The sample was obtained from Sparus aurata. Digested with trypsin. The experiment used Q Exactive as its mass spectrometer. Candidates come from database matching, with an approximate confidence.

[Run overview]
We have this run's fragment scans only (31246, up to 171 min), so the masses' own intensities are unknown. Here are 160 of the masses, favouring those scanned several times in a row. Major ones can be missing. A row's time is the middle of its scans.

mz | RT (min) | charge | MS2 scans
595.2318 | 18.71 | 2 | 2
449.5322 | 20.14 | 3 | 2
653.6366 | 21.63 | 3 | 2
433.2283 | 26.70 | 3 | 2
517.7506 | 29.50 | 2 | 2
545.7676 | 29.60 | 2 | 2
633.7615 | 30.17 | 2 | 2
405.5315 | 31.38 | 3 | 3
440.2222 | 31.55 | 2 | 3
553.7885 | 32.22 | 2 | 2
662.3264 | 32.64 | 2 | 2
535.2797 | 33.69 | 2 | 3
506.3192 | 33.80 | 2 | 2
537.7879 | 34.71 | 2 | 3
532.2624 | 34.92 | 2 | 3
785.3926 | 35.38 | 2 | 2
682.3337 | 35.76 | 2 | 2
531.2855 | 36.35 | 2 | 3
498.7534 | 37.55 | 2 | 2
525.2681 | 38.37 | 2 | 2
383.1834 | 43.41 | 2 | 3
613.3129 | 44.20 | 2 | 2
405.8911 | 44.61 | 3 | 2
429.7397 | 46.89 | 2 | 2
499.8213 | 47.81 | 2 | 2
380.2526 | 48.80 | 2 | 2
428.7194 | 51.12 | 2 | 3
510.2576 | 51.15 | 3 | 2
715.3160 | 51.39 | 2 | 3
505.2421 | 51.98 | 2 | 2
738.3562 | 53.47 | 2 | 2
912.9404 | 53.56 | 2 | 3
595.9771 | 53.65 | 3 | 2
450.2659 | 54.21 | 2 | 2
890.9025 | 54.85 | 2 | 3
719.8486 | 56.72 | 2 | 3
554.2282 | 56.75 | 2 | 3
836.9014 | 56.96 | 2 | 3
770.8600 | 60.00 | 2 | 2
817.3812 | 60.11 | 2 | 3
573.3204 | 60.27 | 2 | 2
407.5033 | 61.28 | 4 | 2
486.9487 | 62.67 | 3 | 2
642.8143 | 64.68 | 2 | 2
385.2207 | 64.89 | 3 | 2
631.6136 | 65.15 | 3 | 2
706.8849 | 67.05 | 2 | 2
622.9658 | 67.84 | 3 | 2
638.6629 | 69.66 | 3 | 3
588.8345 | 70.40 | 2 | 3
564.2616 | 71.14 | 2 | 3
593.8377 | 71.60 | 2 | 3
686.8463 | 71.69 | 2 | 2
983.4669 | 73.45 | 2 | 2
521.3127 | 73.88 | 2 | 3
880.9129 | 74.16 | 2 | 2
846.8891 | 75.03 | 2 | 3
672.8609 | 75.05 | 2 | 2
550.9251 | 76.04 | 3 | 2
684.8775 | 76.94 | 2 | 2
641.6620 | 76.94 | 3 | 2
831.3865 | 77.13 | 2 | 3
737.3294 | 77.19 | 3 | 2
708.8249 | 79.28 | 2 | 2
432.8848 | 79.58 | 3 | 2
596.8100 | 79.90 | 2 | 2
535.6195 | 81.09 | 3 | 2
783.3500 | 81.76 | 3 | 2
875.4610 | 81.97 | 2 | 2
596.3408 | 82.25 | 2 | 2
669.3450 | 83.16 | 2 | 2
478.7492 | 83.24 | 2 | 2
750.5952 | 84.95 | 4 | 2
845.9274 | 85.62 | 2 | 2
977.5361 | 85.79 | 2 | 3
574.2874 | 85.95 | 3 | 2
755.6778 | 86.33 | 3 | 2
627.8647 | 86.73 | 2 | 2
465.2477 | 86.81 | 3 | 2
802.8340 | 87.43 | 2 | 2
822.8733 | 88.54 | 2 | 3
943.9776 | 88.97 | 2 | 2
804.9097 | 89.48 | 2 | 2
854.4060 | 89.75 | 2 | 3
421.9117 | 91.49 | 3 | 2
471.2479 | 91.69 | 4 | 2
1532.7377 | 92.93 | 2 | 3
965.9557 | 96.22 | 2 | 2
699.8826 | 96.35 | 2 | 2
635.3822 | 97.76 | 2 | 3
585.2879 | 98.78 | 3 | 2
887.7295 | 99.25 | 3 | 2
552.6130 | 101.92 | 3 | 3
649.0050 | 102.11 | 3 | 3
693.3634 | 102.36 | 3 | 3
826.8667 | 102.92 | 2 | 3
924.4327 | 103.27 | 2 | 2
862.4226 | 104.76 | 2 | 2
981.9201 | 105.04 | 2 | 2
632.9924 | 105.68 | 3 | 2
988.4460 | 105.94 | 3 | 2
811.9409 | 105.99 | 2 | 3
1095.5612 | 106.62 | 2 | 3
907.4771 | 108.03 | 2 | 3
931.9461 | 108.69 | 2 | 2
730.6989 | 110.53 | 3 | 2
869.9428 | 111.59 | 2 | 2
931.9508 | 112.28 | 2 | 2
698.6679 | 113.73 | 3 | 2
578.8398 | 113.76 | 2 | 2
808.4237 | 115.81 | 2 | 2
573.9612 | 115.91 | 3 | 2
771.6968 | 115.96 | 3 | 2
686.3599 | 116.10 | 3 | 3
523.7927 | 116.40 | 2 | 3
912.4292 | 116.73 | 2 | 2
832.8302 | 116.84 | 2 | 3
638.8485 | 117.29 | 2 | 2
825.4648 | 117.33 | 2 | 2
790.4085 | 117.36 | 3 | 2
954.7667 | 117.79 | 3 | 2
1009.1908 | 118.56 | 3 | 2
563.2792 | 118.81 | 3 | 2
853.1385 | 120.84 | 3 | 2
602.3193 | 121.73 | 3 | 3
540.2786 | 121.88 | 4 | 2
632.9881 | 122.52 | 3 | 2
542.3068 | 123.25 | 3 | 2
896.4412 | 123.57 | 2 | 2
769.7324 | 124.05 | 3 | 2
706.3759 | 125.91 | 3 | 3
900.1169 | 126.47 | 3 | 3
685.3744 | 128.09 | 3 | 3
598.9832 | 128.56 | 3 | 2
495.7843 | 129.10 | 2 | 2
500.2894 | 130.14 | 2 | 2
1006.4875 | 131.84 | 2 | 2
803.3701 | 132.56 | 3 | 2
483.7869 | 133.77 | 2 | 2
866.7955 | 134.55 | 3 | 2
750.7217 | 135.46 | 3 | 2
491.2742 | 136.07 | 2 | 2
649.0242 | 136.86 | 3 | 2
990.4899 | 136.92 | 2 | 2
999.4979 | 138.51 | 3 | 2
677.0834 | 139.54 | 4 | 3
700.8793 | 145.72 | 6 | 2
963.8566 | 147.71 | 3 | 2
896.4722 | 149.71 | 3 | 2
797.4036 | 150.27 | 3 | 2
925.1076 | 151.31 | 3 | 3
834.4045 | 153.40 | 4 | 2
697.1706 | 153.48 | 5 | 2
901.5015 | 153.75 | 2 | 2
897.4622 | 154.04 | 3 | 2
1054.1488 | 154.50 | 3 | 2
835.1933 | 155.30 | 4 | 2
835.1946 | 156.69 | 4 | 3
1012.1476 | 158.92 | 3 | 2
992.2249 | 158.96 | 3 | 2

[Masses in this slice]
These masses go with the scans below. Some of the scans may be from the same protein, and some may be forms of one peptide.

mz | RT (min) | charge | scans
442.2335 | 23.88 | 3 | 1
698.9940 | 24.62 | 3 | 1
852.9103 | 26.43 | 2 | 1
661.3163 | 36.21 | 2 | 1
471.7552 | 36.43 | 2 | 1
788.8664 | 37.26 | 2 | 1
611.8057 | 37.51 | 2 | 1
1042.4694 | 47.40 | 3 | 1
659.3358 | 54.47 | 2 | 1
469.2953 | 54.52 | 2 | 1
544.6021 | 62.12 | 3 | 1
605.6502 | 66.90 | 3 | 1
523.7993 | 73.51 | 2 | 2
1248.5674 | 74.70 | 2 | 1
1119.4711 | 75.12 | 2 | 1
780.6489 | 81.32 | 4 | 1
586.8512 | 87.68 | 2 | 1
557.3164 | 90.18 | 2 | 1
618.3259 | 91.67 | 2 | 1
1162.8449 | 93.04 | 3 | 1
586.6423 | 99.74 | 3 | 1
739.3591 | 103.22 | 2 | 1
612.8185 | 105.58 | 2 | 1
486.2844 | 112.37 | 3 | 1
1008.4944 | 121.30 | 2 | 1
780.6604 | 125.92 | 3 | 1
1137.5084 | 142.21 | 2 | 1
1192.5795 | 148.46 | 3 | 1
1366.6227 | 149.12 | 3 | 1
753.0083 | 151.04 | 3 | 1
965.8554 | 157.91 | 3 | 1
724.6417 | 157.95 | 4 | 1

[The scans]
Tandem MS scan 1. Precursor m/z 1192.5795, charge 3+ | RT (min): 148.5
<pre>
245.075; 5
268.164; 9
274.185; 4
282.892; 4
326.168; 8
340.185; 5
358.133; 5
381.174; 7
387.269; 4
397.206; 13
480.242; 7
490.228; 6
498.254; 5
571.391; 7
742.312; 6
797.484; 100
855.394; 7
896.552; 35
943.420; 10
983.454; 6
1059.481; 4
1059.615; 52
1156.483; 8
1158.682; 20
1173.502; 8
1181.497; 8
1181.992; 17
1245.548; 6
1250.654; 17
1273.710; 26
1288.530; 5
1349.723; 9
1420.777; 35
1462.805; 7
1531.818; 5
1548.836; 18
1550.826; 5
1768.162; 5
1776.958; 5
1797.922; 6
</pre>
Fragment assignments:
268.164 → int(PAV)
274.185 → y2
326.168 → int(VPE)
340.185 → int(PEL)
358.133 → int(ENN)
381.174 → b4-H2O
387.269 → y3
397.206 → int(PAVE)
480.242 → b5-H2O
490.228 → int(QFDV)
498.254 → b5
571.391 → y5
742.312 → int(PTWNEN)
797.484 → y7
896.552 → y8
1059.615 → y9
1156.483 → b11-NH3
1158.682 → y10
1173.502 → b11
1273.710 → y11
1420.777 → y12
1531.818 → y13-NH3
1548.836 → y13
Candidates, best first:
1. ETPAVENNGFNPTWNENLQFDVYVPELALVR [probable]
From: Phosphoinositide phospholipase C (PLCD1, A0A671YCM3)

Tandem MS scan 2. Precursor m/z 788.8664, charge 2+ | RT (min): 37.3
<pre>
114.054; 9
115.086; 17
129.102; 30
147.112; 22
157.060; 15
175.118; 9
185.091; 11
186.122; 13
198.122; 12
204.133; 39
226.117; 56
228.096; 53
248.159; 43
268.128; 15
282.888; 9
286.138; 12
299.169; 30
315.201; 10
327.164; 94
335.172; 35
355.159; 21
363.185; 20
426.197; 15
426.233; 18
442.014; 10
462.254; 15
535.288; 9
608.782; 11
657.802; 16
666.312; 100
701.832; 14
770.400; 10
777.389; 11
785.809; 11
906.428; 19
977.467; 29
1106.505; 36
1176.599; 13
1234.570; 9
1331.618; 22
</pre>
Fragment assignments:
129.102 → y1-H2O
147.112 → y1
157.060 → b2-H2O
186.122 → y2-H2O
198.122 → int(PQ-CO)
204.133 → y2
226.117 → int(PQ)
228.096 → b3-H2O
335.172 → y3
355.159 → int(PQE)
426.197 → int(APQE)
535.288 → y5
608.782 → y11-H2O++
657.802 → y12-NH3++
666.312 → y12++
701.832 → y13++
777.389 → y7
906.428 → y8
977.467 → y9
1106.505 → y10
1234.570 → y11
1331.618 → y12
Candidates, best first:
1. SSAPQEAEQNSIMGK [confident]
From: F-actin-uncapping protein LRRC16A-like (LOC115579032, A0A671THM7)

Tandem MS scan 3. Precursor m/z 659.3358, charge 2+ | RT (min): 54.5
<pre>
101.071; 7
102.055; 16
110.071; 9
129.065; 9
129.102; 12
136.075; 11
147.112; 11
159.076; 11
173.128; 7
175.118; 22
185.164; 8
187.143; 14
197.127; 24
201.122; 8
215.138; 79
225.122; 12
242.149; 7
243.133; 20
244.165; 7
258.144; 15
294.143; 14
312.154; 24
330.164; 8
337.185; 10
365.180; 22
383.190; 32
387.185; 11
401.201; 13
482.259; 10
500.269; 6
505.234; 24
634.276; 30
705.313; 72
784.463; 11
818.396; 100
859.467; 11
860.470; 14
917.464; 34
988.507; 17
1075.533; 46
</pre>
Fragment assignments:
101.071 → imm(Q)
102.055 → imm(E)
175.118 → y1
258.144 → b2
482.259 → b4-H2O
500.269 → b4
818.396 → y6
Candidates, best first:
1. KELEEKEQER [unlikely]
From: Kinesin-like protein (KIF3A, A0A671X2K2), if the peptide is right

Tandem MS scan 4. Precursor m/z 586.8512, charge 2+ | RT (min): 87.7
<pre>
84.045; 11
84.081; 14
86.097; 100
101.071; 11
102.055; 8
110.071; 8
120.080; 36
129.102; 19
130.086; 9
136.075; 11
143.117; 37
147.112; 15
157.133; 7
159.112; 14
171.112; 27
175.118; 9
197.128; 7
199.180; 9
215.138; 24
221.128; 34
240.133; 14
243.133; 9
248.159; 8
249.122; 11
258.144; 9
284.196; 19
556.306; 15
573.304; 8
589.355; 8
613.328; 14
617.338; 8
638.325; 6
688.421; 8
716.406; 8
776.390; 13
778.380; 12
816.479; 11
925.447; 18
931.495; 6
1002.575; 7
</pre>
Fragment assignments:
84.045 → imm(E-H2O)
84.081 → imm(K-NH3)
86.097 → imm(L/I)
101.071 → imm(Q)
102.055 → imm(E)
129.102 → y1-H2O
130.086 → y1-NH3
143.117 → a2
147.112 → y1
171.112 → b2
215.138 → int(LE-CO)
240.133 → b3-H2O
243.133 → int(LE)
248.159 → y2
258.144 → b3
589.355 → y5
688.421 → y6
816.479 → y7
1002.575 → y9
Candidates, best first:
1. GLSVQVLEVTK [probable]
From: Poly [ADP-ribose] polymerase (parp14rs1, A0A671VZ19)

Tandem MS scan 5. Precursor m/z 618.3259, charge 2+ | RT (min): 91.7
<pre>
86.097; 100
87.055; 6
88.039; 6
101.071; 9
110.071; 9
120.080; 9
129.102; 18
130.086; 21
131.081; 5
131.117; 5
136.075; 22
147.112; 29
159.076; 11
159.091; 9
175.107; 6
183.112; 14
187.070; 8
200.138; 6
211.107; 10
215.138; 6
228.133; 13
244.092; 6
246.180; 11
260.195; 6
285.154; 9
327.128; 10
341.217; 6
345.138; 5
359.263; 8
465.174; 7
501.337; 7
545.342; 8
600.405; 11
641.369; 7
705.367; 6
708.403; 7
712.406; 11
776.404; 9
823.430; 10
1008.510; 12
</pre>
Fragment assignments:
86.097 → imm(L/I)
87.055 → imm(N)
88.039 → imm(D)
101.071 → imm(Q)
129.102 → y1-H2O
130.086 → y1-NH3
136.075 → imm(Y)
147.112 → y1
159.091 → imm(W)
200.138 → a2
211.107 → b2-NH3
228.133 → b2
244.092 → int(QD)
246.180 → y2
285.154 → b3
359.263 → y3
465.174 → int(DYW)
545.342 → y4
708.403 → y5
823.430 → y6
1008.510 → y8
Candidates, best first:
1. LNGQDYWLVK [confident]
From: Cystein proteinase inhibitor protein salarin (CTSS, A0A671VG63)

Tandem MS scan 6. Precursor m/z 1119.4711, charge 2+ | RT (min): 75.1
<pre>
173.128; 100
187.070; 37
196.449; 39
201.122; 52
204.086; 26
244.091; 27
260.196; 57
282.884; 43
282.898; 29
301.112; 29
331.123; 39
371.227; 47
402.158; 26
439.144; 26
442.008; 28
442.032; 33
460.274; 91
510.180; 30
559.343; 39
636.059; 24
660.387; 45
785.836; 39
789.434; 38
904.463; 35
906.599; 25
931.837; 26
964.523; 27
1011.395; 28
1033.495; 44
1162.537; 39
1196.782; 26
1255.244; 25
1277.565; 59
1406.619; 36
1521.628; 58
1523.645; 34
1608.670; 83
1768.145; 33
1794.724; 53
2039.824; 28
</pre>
Fragment assignments:
173.128 → a2
187.070 → int(GE)
201.122 → b2
244.091 → int(GGE)
260.196 → y2
301.112 → int(GGEG)
371.227 → y3-H2O
460.274 → y4
559.343 → y5
660.387 → y6
789.434 → y7
904.463 → y8
1033.495 → y9
1162.537 → y10
1277.565 → y11
1406.619 → y12
1521.628 → y13
1608.670 → y14
1794.724 → y16
Candidates, best first:
1. SIGGEGESDEDEEDETVAELK [confident]
From: 1-phosphatidylinositol 4,5-bisphosphate phosphodiesterase (PLCB3, A0A671Z142)

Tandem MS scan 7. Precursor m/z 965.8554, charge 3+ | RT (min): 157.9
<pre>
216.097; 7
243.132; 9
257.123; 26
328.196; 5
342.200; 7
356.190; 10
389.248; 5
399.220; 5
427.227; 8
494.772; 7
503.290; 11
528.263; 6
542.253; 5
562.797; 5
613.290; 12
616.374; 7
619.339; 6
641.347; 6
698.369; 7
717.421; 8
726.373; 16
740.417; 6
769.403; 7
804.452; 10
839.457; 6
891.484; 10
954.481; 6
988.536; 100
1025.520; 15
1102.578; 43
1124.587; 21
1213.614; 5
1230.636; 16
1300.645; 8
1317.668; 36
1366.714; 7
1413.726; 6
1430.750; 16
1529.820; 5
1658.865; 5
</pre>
Fragment assignments:
216.097 → int(SQ)
243.132 → int(IE)
257.123 → b3
328.196 → a4
342.200 → int(ILD)
356.190 → b4
389.248 → y3
399.220 → int(LDAV)
427.227 → b5
494.772 → y9++
503.290 → y4
542.253 → b6
613.290 → b7
616.374 → y5
717.421 → y6
726.373 → b8
804.452 → y7
839.457 → b9
891.484 → y8
954.481 → b10
988.536 → y9
1025.520 → b11
1102.578 → y10
1124.587 → b12
1213.614 → y11-NH3
1230.636 → y11
1300.645 → y12-NH3
1317.668 → y12
1366.714 → b14
1413.726 → y13-NH3
1430.750 → y13
1529.820 → y14
1658.865 → y15
Candidates, best first:
1. AGQVADAILDAVIEVLSQNPSSTLNTIR [confident]
From: Poly [ADP-ribose] polymerase (parp14rs1, A0A671VZ19)

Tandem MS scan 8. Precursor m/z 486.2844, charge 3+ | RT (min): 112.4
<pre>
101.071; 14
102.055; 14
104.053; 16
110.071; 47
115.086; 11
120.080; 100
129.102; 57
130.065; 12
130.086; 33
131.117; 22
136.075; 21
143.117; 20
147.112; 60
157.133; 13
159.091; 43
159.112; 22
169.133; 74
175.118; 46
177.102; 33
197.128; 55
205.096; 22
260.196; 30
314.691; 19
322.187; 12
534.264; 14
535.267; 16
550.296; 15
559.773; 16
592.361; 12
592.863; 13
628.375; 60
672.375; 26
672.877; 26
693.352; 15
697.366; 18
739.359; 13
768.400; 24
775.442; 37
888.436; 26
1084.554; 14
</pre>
Fragment assignments:
120.080 → imm(F)
129.102 → y1-H2O
130.086 → y1-NH3
147.112 → y1
260.196 → y2
592.361 → y10++
592.863 → y10++ M+1
672.375 → y11++
672.877 → y11++ M+1
888.436 → b7
Candidates, best first:
1. LC[+57.0215]DVRPFLPVLK [probable]
From: phosphatidylinositol-4,5-bisphosphate 3-kinase (PIK3CB, A0A671VTQ8)

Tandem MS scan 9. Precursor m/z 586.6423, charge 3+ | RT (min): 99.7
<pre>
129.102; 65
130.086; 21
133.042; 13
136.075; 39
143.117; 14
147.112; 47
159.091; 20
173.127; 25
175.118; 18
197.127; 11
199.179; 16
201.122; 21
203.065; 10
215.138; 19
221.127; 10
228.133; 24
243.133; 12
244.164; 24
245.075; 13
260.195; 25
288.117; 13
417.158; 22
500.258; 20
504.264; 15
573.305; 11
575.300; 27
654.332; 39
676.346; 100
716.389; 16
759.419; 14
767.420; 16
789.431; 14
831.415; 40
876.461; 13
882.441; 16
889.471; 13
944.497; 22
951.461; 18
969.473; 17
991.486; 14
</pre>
Fragment assignments:
129.102 → y1-H2O
130.086 → y1-NH3
147.112 → y1
159.091 → imm(W)
173.127 → int(SI-CO)
197.127 → int(IT-H2O)
201.122 → int(SI)
203.065 → int(DS)
215.138 → int(IT)
243.133 → int(EI)
245.075 → int(DE)
260.195 → y2
288.117 → int(TAD)
417.158 → int(TADE)
500.258 → b5
504.264 → y4
575.300 → y5
654.332 → b7
676.346 → y6
767.420 → b8
789.431 → y7
876.461 → y8
882.441 → b9
951.461 → b10-H2O
969.473 → b10
991.486 → y9
Candidates, best first:
1. KWAGGPGLDSITADEIK [confident]
From: Profilin (LOC115578193, A0A671WUP5)

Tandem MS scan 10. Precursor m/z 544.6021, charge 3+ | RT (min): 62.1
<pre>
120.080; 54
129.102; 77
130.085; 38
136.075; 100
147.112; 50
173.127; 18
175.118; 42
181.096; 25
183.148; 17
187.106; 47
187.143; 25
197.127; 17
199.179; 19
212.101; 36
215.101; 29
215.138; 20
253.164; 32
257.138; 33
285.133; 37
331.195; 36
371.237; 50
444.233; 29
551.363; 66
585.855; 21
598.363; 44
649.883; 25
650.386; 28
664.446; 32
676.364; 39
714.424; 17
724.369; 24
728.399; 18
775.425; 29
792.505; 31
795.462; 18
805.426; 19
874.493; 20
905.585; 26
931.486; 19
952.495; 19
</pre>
Fragment assignments:
120.080 → imm(F)
175.118 → y1
257.138 → a2
285.133 → b2
371.237 → y3
Candidates, best first:
1. HFPEHQLQEDPVR [probable]
From: Hypoxia up-regulated protein 1 (HYOU1, A0A671VD86)

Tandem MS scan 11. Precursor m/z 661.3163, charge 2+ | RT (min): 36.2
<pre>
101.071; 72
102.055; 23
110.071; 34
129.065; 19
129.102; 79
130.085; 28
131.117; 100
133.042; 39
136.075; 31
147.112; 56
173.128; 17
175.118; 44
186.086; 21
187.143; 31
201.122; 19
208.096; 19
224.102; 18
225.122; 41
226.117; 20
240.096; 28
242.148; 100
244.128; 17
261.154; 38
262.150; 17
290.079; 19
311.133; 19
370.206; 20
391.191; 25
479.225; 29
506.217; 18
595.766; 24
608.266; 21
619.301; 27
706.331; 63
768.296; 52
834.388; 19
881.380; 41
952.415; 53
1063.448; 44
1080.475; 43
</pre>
Fragment assignments:
101.071 → imm(Q)
102.055 → imm(E)
129.102 → y1-H2O
130.085 → y1-NH3
133.042 → imm(C(cam))
147.112 → y1
225.122 → b2-NH3
242.148 → b2
244.128 → y2-NH3
261.154 → y2
290.079 → int(C[+57.0215]E)
370.206 → b3
479.225 → y4
595.766 → y10-H2O++
608.266 → y5
768.296 → y6
881.380 → y7
952.415 → y8
1063.448 → y9-NH3
1080.475 → y9
Candidates, best first:
1. LQQALC[+57.0215]ESMNK [confident]
From: Poly [ADP-ribose] polymerase (parp14rs1, A0A671VZ19)

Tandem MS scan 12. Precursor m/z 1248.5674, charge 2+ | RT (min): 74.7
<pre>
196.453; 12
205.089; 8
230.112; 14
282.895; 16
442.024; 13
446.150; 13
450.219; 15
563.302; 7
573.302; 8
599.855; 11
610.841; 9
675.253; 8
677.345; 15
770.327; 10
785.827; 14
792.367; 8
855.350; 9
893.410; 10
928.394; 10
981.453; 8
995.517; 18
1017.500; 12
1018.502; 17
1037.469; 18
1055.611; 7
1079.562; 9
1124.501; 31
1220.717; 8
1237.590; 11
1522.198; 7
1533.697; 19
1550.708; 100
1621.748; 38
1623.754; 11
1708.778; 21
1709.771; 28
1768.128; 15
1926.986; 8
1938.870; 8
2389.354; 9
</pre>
Fragment assignments:
230.112 → b2
446.150 → int(SQDD)
450.219 → y4
563.302 → y5
675.253 → b6
677.345 → y6
770.327 → b7-H2O
792.367 → y7
893.410 → y8
928.394 → b9-H2O
1037.469 → y10
1124.501 → y11
1237.590 → y12
1533.697 → y15-NH3
1550.708 → y15
1621.748 → y16
1708.778 → y17
1709.771 → y17 M+1
Candidates, best first:
1. TQSQDDLSAPSELSGSTDNLSESK [confident]
From: Uncharacterized LOC115573344 (apol1, A0A671WG68)

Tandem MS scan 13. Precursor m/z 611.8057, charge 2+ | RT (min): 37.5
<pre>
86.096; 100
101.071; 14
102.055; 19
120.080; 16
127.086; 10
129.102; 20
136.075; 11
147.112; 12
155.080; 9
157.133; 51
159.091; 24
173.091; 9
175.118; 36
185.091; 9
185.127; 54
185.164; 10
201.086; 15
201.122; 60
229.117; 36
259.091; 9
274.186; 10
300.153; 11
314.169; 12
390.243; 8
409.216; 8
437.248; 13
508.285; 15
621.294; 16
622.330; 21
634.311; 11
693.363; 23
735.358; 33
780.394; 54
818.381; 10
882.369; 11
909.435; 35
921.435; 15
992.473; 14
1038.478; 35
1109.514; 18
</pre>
Fragment assignments:
86.096 → imm(L/I)
102.055 → imm(E)
136.075 → imm(Y)
157.133 → a2
173.091 → int(AE-CO)
175.118 → y1
185.127 → b2
201.086 → int(AE)
259.091 → int(EE)
274.186 → y2
314.169 → b3
437.248 → y3
508.285 → y4
622.330 → y5
693.363 → y6
780.394 → y7
909.435 → y8
1038.478 → y9
1109.514 → y10
Candidates, best first:
1. LAEESANAYVR [confident]
From: Phosphoinositide phospholipase C (PLCD1, A0A671YCM3)

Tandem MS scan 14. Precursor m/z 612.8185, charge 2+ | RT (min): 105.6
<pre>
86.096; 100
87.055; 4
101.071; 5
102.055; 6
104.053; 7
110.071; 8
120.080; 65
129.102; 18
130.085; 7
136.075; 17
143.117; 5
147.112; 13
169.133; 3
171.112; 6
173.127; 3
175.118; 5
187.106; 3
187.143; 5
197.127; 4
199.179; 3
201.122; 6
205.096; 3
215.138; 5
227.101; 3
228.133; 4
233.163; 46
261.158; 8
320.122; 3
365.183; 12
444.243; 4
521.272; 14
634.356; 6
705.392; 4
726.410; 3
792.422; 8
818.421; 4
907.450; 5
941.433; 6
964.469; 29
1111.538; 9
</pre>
Fragment assignments:
86.096 → imm(L/I)
104.053 → imm(M)
120.080 → imm(F)
129.102 → y1-H2O
130.085 → y1-NH3
143.117 → int(LG-CO)
147.112 → y1
171.112 → int(LG)
187.106 → int(VS)
205.096 → int(FG)
233.163 → a2
261.158 → b2
320.122 → int(FGD)
365.183 → y3
521.272 → y5
634.356 → y6
705.392 → y7
792.422 → y8
907.450 → y9
964.469 → y10
1111.538 → y11
Candidates, best first:
1. LFGDSALGVSMK [confident]
From: Hypoxia up-regulated protein 1 (HYOU1, A0A671VD86)

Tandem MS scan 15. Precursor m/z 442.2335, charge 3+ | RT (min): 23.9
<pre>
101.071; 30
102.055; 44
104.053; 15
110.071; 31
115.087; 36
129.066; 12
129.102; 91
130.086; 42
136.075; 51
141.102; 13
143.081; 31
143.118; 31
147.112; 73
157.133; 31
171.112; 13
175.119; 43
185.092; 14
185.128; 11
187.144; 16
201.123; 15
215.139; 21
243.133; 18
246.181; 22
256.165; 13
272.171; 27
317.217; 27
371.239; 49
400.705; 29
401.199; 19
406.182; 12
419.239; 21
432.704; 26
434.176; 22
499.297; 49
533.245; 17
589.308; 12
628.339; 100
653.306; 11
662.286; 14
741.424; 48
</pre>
Fragment assignments:
101.071 → a1
102.055 → imm(E)
110.071 → imm(H)
129.102 → y1-H2O
130.086 → y1-NH3
147.112 → y1
246.181 → y2
317.217 → y3
434.176 → b4-NH3
533.245 → b5-NH3
662.286 → b6-NH3
Candidates, best first:
1. QNAHVEETVAVK [probable]
From: Poly [ADP-ribose] polymerase (parp14rs1, A0A671VZ19)

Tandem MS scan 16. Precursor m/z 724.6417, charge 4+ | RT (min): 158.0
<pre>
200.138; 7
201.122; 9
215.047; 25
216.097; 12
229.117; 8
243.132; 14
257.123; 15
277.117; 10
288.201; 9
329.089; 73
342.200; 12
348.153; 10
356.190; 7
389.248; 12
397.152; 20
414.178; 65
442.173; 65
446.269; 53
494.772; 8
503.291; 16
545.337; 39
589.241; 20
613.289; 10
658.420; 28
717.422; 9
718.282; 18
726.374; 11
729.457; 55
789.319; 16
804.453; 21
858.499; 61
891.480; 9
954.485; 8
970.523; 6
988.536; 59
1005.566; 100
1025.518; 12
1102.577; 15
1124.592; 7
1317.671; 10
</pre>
Same neutral mass as scan 7, in a different charge state and at about the same time. Recurring here: scan 7's y4, y6, y7, y8, y9, y9++, y10 and y12.
Fragment assignments:
257.123 → b3
288.201 → y2
342.200 → int(ILD)
356.190 → b4
389.248 → y3
494.772 → y9++
503.291 → y4
613.289 → b7
717.422 → y6
726.374 → b8
804.453 → y7
891.480 → y8
954.485 → b10
970.523 → y9-H2O
988.536 → y9
1025.518 → b11
1102.577 → y10
1124.592 → b12
1317.671 → y12
Candidates, best first:
1. AGQVADAILDAVIEVLSQNPSSTLNTIR [confident]
From: Poly [ADP-ribose] polymerase (parp14rs1, A0A671VZ19)

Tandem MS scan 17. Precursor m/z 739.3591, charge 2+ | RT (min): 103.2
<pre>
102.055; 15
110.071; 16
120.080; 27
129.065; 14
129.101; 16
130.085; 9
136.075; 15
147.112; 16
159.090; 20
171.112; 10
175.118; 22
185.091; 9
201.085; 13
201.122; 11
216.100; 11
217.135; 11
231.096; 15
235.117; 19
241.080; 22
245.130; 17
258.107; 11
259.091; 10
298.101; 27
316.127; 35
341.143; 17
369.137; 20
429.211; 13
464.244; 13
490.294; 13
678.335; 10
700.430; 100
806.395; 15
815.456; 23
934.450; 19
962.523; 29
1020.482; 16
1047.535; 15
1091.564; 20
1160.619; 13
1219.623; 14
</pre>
Fragment assignments:
102.055 → a1
120.080 → imm(F)
129.065 → int(GA)
175.118 → y1
201.085 → int(AE)
231.096 → a2
241.080 → b2-H2O
258.107 → int(EGA)
259.091 → b2
298.101 → b3-H2O
369.137 → b4-H2O
490.294 → y4
700.430 → y6
815.456 → y7
962.523 → y8
1091.564 → y9
1219.623 → y11
Candidates, best first:
1. EEGAEFDPITLTR [confident]
From: Phosphoinositide phospholipase C (PLCD1, A0A671YCM3)

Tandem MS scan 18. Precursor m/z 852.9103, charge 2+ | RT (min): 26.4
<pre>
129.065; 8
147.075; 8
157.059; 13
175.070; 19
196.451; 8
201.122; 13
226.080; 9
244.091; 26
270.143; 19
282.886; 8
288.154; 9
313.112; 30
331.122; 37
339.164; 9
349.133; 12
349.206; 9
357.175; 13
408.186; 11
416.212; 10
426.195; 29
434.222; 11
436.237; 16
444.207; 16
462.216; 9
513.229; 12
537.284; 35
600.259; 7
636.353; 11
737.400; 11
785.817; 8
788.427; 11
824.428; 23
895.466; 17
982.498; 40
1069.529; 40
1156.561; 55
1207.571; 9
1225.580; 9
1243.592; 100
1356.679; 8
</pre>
Fragment assignments: none
Candidates, best first: unidentified

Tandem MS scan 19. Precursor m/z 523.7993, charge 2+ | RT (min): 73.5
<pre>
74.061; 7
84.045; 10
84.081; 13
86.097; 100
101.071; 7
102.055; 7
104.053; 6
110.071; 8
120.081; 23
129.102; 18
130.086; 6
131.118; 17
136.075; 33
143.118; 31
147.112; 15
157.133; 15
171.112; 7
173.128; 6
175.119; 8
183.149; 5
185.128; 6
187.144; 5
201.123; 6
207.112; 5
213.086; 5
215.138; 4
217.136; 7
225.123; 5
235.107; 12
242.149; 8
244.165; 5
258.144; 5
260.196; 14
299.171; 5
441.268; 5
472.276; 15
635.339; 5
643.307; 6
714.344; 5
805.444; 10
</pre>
Fragment assignments:
84.045 → imm(Q-NH3)
84.081 → imm(K-NH3)
86.097 → imm(L/I)
101.071 → imm(Q)
129.102 → y1-H2O
130.086 → y1-NH3
136.075 → imm(Y)
143.118 → int(GI-CO)
147.112 → y1
171.112 → int(GI)
213.086 → int(PD)
225.123 → b2-NH3
242.149 → b2
260.196 → y2
299.171 → b3
472.276 → y4
635.339 → y5
805.444 → y7
Candidates, best first:
1. LQGIYPDLK [confident]
From: Poly [ADP-ribose] polymerase (parp14rs1, A0A671VZ19)

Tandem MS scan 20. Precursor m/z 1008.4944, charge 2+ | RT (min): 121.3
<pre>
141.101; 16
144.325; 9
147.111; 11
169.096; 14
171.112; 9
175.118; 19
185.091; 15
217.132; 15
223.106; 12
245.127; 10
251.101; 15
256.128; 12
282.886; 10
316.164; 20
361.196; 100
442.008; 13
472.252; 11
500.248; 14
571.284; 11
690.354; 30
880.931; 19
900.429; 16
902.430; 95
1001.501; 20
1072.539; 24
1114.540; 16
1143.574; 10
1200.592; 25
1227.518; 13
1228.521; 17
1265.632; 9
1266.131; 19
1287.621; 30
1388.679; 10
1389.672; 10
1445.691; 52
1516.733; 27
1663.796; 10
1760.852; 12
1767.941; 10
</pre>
Fragment assignments:
141.101 → a2
169.096 → b2
171.112 → int(AV)
175.118 → y1
185.091 → int(PS)
217.132 → int(PF-CO)
245.127 → int(PF)
256.128 → b3
316.164 → int(PFA)
361.196 → y2
472.252 → a5
500.248 → b5
571.284 → b6
690.354 → y5
880.931 → y17++
902.430 → y7
1001.501 → y8
1072.539 → y9
1114.540 → b13
1143.574 → y10
1200.592 → y11
1287.621 → y12
1388.679 → y13
1389.672 → y13 M+1
1445.691 → y14
1516.733 → y15
1663.796 → y16
1760.852 → y17
Candidates, best first:
1. APSPFAGTSGAAVPDTIDWR [confident]
From: Cystein proteinase inhibitor protein salarin (CTSS, A0A671VG63)

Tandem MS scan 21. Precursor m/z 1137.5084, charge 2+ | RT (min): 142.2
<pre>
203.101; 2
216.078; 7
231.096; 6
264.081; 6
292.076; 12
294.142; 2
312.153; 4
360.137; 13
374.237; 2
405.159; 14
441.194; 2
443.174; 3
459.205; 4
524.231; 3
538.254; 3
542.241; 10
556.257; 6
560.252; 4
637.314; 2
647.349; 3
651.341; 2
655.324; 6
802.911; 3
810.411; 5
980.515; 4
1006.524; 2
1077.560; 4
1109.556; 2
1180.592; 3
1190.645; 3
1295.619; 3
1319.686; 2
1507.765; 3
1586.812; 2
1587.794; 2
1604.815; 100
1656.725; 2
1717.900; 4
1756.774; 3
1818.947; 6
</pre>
Fragment assignments:
264.081 → a2
292.076 → b2
374.237 → y3
405.159 → b3
647.349 → y5
810.411 → y6
980.515 → y8
1109.556 → y9
1180.592 → y10
1295.619 → y11
1756.774 → y15
Candidates, best first:
1. C[+57.0215]MLLTDNMDAEGIYC[+57.0215]LNLK [probable]
From: Profilin (LOC115578193, A0A671WUP5)

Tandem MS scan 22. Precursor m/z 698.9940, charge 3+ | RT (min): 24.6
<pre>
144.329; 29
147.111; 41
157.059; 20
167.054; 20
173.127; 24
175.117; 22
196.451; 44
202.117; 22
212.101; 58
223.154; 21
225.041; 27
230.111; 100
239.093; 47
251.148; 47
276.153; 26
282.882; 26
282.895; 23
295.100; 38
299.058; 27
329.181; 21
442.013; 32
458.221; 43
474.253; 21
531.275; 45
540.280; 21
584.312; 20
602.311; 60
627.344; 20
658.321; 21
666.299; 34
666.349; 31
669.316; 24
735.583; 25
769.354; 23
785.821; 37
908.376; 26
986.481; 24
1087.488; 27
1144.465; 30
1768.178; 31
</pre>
Fragment assignments:
147.111 → y1
202.117 → a2
212.101 → b2-H2O
230.111 → b2
276.153 → y2
329.181 → b3
458.221 → b4
474.253 → y4
531.275 → y5
602.311 → y6
669.316 → b6
1087.488 → y10
Candidates, best first:
1. TQVEPNPNQDQNQAGPTEK [confident]
From: Remodeling and spacing factor 1 (RSF1, A0A671U8G5)

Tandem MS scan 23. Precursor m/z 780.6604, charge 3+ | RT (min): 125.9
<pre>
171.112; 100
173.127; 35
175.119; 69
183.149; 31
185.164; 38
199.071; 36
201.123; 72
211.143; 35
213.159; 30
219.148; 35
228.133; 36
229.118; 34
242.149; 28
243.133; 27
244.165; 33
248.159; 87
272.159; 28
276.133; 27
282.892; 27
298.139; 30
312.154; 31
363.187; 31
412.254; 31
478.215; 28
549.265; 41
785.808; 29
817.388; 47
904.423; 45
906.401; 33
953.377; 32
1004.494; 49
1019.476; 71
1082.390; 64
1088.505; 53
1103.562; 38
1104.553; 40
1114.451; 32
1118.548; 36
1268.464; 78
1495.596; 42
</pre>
Fragment assignments: none
Candidates, best first: no reliable match

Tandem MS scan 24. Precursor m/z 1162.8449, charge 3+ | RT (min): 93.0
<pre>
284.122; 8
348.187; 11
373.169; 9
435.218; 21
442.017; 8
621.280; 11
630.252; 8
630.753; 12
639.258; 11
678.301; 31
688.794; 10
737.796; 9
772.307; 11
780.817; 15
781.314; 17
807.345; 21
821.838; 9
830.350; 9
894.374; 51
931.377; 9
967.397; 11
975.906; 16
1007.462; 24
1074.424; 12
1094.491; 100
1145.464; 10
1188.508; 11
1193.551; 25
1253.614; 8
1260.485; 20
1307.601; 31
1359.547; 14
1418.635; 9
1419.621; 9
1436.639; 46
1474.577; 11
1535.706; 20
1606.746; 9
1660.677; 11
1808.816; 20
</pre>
Fragment assignments: none
Candidates, best first: unassigned

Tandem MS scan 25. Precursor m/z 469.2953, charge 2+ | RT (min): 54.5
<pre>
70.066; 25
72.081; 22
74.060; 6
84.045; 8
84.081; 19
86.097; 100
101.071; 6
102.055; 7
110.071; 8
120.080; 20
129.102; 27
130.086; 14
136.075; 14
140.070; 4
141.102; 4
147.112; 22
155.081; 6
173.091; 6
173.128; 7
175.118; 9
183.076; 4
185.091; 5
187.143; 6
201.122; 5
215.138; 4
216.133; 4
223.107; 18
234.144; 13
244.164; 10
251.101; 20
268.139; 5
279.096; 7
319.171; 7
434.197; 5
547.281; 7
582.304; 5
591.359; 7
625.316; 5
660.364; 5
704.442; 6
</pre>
Fragment assignments:
70.066 → imm(P)
84.045 → a1
84.081 → imm(K-NH3)
86.097 → imm(L/I)
101.071 → imm(Q)
129.102 → y1-H2O
130.086 → y1-NH3
147.112 → y1
173.128 → int(LS-CO)
201.122 → int(LS)
216.133 → y2-H2O
234.144 → y2
268.139 → b2
591.359 → b5
704.442 → b6
Candidates, best first:
1. [-17.0265]-QRPILLSK [confident]
From: Hypoxia up-regulated protein 1 (HYOU1, A0A671VD86)

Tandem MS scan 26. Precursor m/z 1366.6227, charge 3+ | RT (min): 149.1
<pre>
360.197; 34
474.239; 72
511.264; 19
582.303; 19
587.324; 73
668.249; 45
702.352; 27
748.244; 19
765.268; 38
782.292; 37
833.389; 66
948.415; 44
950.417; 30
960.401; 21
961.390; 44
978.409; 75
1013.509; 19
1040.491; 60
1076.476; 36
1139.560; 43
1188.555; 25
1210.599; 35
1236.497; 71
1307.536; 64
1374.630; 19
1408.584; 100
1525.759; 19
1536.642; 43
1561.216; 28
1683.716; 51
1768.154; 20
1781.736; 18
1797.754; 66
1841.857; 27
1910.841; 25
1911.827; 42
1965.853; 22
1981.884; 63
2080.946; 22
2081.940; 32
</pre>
Fragment assignments:
360.197 → y3
474.239 → y4
511.264 → int(PLWN)
582.303 → int(PLWNA)
587.324 → y5
668.249 → b6
702.352 → y6
765.268 → b7-NH3
782.292 → b7
833.389 → y7
948.415 → y8
950.417 → a9
960.401 → b9-H2O
961.390 → b9-NH3
978.409 → b9
1076.476 → y9
1188.555 → b11
1236.497 → y10
1307.536 → y11
1374.630 → b12
1408.584 → y12
1536.642 → y13
1683.716 → y14
1797.754 → y15
1910.841 → y16
1981.884 → y17
2080.946 → y18
2081.940 → y18 M+1
Candidates, best first:
1. TDSSNYNPVPLWNAGC[+57.0215]QIVALNFQTAC[+57.0215]QDMDLNQGR [confident]
From: Phosphoinositide phospholipase C (PLCD1, A0A671YCM3)

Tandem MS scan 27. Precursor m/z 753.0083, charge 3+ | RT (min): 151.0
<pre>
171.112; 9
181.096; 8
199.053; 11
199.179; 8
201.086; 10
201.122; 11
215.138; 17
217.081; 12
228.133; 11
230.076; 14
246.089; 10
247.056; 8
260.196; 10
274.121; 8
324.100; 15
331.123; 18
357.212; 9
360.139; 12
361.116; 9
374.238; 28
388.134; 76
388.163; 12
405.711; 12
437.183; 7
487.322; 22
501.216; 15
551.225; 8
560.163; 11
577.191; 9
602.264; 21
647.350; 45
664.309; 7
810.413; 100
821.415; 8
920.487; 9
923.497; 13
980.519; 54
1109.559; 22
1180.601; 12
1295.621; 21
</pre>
Relative to scan 21, the neutral mass is about 17.00 Da lighter. Shared peaks include that scan's y3, y5, y6, y8, y9, y10 and y11.
Fragment assignments:
171.112 → int(GI)
201.086 → int(AE)
215.138 → int(LT)
217.081 → int(TD)
228.133 → int(LN)
230.076 → int(DN)
246.089 → int(NM)
247.056 → a2
260.196 → y2
274.121 → int(C[+57.0215]L)
324.100 → int(YC[+57.0215])
331.123 → int(TDN)
357.212 → y3-NH3
360.139 → a3
361.116 → int(DNM)
374.238 → y3
388.134 → b3
388.163 → int(C[+57.0215]LN)
405.711 → y6++
437.183 → int(IYC[+57.0215])
487.322 → y4
501.216 → b4
551.225 → int(YC[+57.0215]LN)
602.264 → b5
647.350 → y5
810.413 → y6
923.497 → y7
980.519 → y8
1109.559 → y9
1180.601 → y10
1295.621 → y11
Candidates, best first:
1. C[+39.9949]MLLTDNMDAEGIYC[+57.0215]LNLK [likely]
From: Profilin (LOC115578193, A0A671WUP5), if the peptide is right

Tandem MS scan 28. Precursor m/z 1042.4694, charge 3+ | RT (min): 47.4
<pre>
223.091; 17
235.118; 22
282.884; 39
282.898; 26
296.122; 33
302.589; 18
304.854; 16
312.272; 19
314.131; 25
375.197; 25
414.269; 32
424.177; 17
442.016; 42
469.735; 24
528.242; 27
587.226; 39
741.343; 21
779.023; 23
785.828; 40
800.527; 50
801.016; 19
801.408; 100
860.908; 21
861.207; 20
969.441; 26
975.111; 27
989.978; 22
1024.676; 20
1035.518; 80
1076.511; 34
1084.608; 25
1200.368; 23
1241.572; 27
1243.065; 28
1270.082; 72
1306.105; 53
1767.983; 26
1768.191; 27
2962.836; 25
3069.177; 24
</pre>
Fragment assignments:
296.122 → int(PDT-H2O)
314.131 → int(PDT)
375.197 → y3
469.735 → y8++
587.226 → b6
801.408 → y7
860.908 → y15++
975.111 → y28+++
1035.518 → y9
1076.511 → y20++
1241.572 → y23++
1270.082 → y24++
Candidates, best first:
1. SDPDTAGSENSSTGVEQQQATPHPSLEAER [probable]
From: GRIP and coiled-coil domain-containing protein 1 (GCC1, A0A671UDI2)

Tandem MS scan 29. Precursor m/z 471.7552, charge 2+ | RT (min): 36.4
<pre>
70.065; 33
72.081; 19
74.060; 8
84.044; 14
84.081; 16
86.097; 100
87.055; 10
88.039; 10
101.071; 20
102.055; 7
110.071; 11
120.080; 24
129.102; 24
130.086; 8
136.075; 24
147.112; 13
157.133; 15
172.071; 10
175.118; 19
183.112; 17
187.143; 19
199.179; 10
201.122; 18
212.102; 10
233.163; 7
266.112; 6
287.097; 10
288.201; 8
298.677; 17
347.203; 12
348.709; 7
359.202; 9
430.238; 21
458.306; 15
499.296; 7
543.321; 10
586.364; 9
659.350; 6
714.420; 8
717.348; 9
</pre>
Fragment assignments:
70.065 → imm(P)
86.097 → imm(L/I)
87.055 → a1
88.039 → imm(D)
172.071 → b2
175.118 → y1
287.097 → b3
430.238 → y4
543.321 → y5
Candidates, best first:
1. NGDILPSAR [confident]
From: Phosphoinositide phospholipase C (PLCD1, A0A671YCM3)

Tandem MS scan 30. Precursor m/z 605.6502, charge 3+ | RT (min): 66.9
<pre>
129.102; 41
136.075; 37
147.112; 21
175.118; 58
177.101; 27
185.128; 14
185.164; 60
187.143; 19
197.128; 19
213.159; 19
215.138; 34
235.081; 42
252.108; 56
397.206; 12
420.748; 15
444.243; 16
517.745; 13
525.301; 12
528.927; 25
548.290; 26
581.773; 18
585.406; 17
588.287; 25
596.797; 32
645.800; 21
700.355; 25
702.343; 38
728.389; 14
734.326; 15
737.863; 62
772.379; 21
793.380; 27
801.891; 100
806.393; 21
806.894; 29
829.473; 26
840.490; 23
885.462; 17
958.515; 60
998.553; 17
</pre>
Fragment assignments:
175.118 → y1
185.164 → a2
213.159 → b2
517.745 → y9++
581.773 → y10++
645.800 → y11++
702.343 → y12++
734.326 → y6
737.863 → y13++
793.380 → y14-NH3++
801.891 → y14++
Candidates, best first:
1. LVQALQQSGRPAEMMR [confident]
From: Thymidylate kinase (DTYMK, A0A671VTC9)

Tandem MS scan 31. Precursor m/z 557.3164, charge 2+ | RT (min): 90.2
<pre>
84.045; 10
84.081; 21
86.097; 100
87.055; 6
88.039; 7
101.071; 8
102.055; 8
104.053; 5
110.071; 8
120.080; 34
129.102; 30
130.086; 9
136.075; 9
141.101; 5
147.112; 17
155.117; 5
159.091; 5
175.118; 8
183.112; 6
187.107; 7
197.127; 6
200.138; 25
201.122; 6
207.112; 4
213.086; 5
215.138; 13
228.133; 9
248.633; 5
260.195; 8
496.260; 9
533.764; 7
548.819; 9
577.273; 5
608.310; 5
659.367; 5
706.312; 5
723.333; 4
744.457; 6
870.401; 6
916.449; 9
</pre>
Fragment assignments:
84.081 → imm(K-NH3)
86.097 → imm(L/I)
87.055 → a1
88.039 → imm(D)
129.102 → y1-H2O
130.086 → y1-NH3
147.112 → y1
200.138 → a2
228.133 → b2
260.195 → y2
659.367 → y6
Candidates, best first:
1. NINIGDINIK [probable]
From: Adaptor related protein complex 3 subunit sigma 2 (ap3s2, A0A671Y004)

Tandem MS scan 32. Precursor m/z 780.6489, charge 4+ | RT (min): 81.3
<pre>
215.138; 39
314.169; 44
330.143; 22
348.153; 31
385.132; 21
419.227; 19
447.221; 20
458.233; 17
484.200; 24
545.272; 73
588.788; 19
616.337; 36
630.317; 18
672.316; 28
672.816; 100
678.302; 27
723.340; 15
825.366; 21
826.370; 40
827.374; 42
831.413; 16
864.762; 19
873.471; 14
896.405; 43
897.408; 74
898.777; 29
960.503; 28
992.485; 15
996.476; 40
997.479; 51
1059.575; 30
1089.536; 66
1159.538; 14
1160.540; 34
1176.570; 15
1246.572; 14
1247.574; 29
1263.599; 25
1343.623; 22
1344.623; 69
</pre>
Fragment assignments:
314.169 → b3
458.233 → y4
545.272 → y11++
588.788 → y12++
630.317 → y6
831.413 → y17++
864.762 → y26+++
992.485 → y10
1089.536 → y11
1159.538 → y12-NH3
1176.570 → y12
1246.572 → y13-NH3
1263.599 → y13
Candidates, best first:
1. LAELTAAYRPSPSTPSTLSSPGPAHTAPGER [probable]
From: mRNA (2'-O-methyladenosine-N(6)-)-methyltransferase (PCIF1, A0A671V7X3)

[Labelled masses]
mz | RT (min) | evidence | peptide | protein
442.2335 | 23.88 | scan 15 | QNAHVEETVAVK | parp14rs1
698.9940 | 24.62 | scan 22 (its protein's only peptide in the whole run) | TQVEPNPNQDQNQAGPTEK | RSF1 (rests on one peptide)
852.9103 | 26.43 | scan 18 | unlabelled | -
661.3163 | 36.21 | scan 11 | LQQALC[+57.0215]ESMNK | parp14rs1
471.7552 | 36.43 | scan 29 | NGDILPSAR | PLCD1
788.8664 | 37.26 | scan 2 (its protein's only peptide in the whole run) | SSAPQEAEQNSIMGK | F-actin-uncapping protein LRRC16A-like (A0A671THM7) (rests on one peptide)
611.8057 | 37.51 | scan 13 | LAEESANAYVR | PLCD1
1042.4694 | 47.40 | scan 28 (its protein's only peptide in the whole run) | SDPDTAGSENSSTGVEQQQATPHPSLEAER | GCC1 (rests on one peptide)
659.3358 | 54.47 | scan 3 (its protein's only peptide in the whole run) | KELEEKEQER (only a guess) | KIF3A, if the peptide is right (rests on one peptide)
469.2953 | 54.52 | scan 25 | [-17.0265]-QRPILLSK | HYOU1
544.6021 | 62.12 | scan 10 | HFPEHQLQEDPVR | HYOU1
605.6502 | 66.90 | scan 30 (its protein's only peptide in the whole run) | LVQALQQSGRPAEMMR | DTYMK (rests on one peptide)
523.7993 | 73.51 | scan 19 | LQGIYPDLK | parp14rs1
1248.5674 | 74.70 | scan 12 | TQSQDDLSAPSELSGSTDNLSESK | apol1
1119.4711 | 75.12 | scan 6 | SIGGEGESDEDEEDETVAELK | PLCB3
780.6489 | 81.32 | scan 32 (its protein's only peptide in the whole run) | LAELTAAYRPSPSTPSTLSSPGPAHTAPGER | PCIF1 (rests on one peptide)
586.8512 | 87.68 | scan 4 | GLSVQVLEVTK | parp14rs1
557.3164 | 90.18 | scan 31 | NINIGDINIK | ap3s2
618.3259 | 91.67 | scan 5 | LNGQDYWLVK | CTSS
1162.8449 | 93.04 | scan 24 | unlabelled | -
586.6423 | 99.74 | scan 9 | KWAGGPGLDSITADEIK | Profilin (A0A671WUP5)
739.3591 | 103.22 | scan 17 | EEGAEFDPITLTR | PLCD1
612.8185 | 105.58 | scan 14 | LFGDSALGVSMK | HYOU1
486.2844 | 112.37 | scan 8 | LC[+57.0215]DVRPFLPVLK | PIK3CB
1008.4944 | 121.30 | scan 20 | APSPFAGTSGAAVPDTIDWR | CTSS
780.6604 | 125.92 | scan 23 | unlabelled | -
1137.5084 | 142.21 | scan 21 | C[+57.0215]MLLTDNMDAEGIYC[+57.0215]LNLK | Profilin (A0A671WUP5)
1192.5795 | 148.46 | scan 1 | ETPAVENNGFNPTWNENLQFDVYVPELALVR | PLCD1
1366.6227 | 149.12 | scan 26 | TDSSNYNPVPLWNAGC[+57.0215]QIVALNFQTAC[+57.0215]QDMDLNQGR | PLCD1
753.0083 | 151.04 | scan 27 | C[+39.9949]MLLTDNMDAEGIYC[+57.0215]LNLK (uncertain) | Profilin (A0A671WUP5), if the peptide is right
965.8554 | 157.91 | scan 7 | AGQVADAILDAVIEVLSQNPSSTLNTIR | parp14rs1
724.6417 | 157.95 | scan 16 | AGQVADAILDAVIEVLSQNPSSTLNTIR | parp14rs1

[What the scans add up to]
- Scans 1, 13, 17, 26 and 29: 5 peptides of Phosphoinositide phospholipase C (PLCD1, A0A671YCM3). These scans cover residues 547-557, 573-608, 626-638, 687-717 and 755-763 of its 774 residues.
- Scans 4, 7, 11, 15, 16 and 19: 5 peptides of Poly [ADP-ribose] polymerase (parp14rs1, A0A671VZ19). These scans cover residues 208-218, 435-445, 480-488, 653-664 and 1320-1347 of its 1783 residues.
- Scans 5 and 20: 2 peptides of Cystein proteinase inhibitor protein salarin (CTSS, A0A671VG63). These scans cover residues 122-141 and 309-318 of its 352 residues.
- Scans 9 and 21: 2 peptides of Profilin (LOC115578193, A0A671WUP5). These scans cover residues 31-47 and 68-86 of its 181 residues. Scan 27 may belong here too.
- Scans 10, 14 and 25: 3 peptides of Hypoxia up-regulated protein 1 (HYOU1, A0A671VD86). These scans cover residues 73-84, 112-124 and 866-873 of its 989 residues.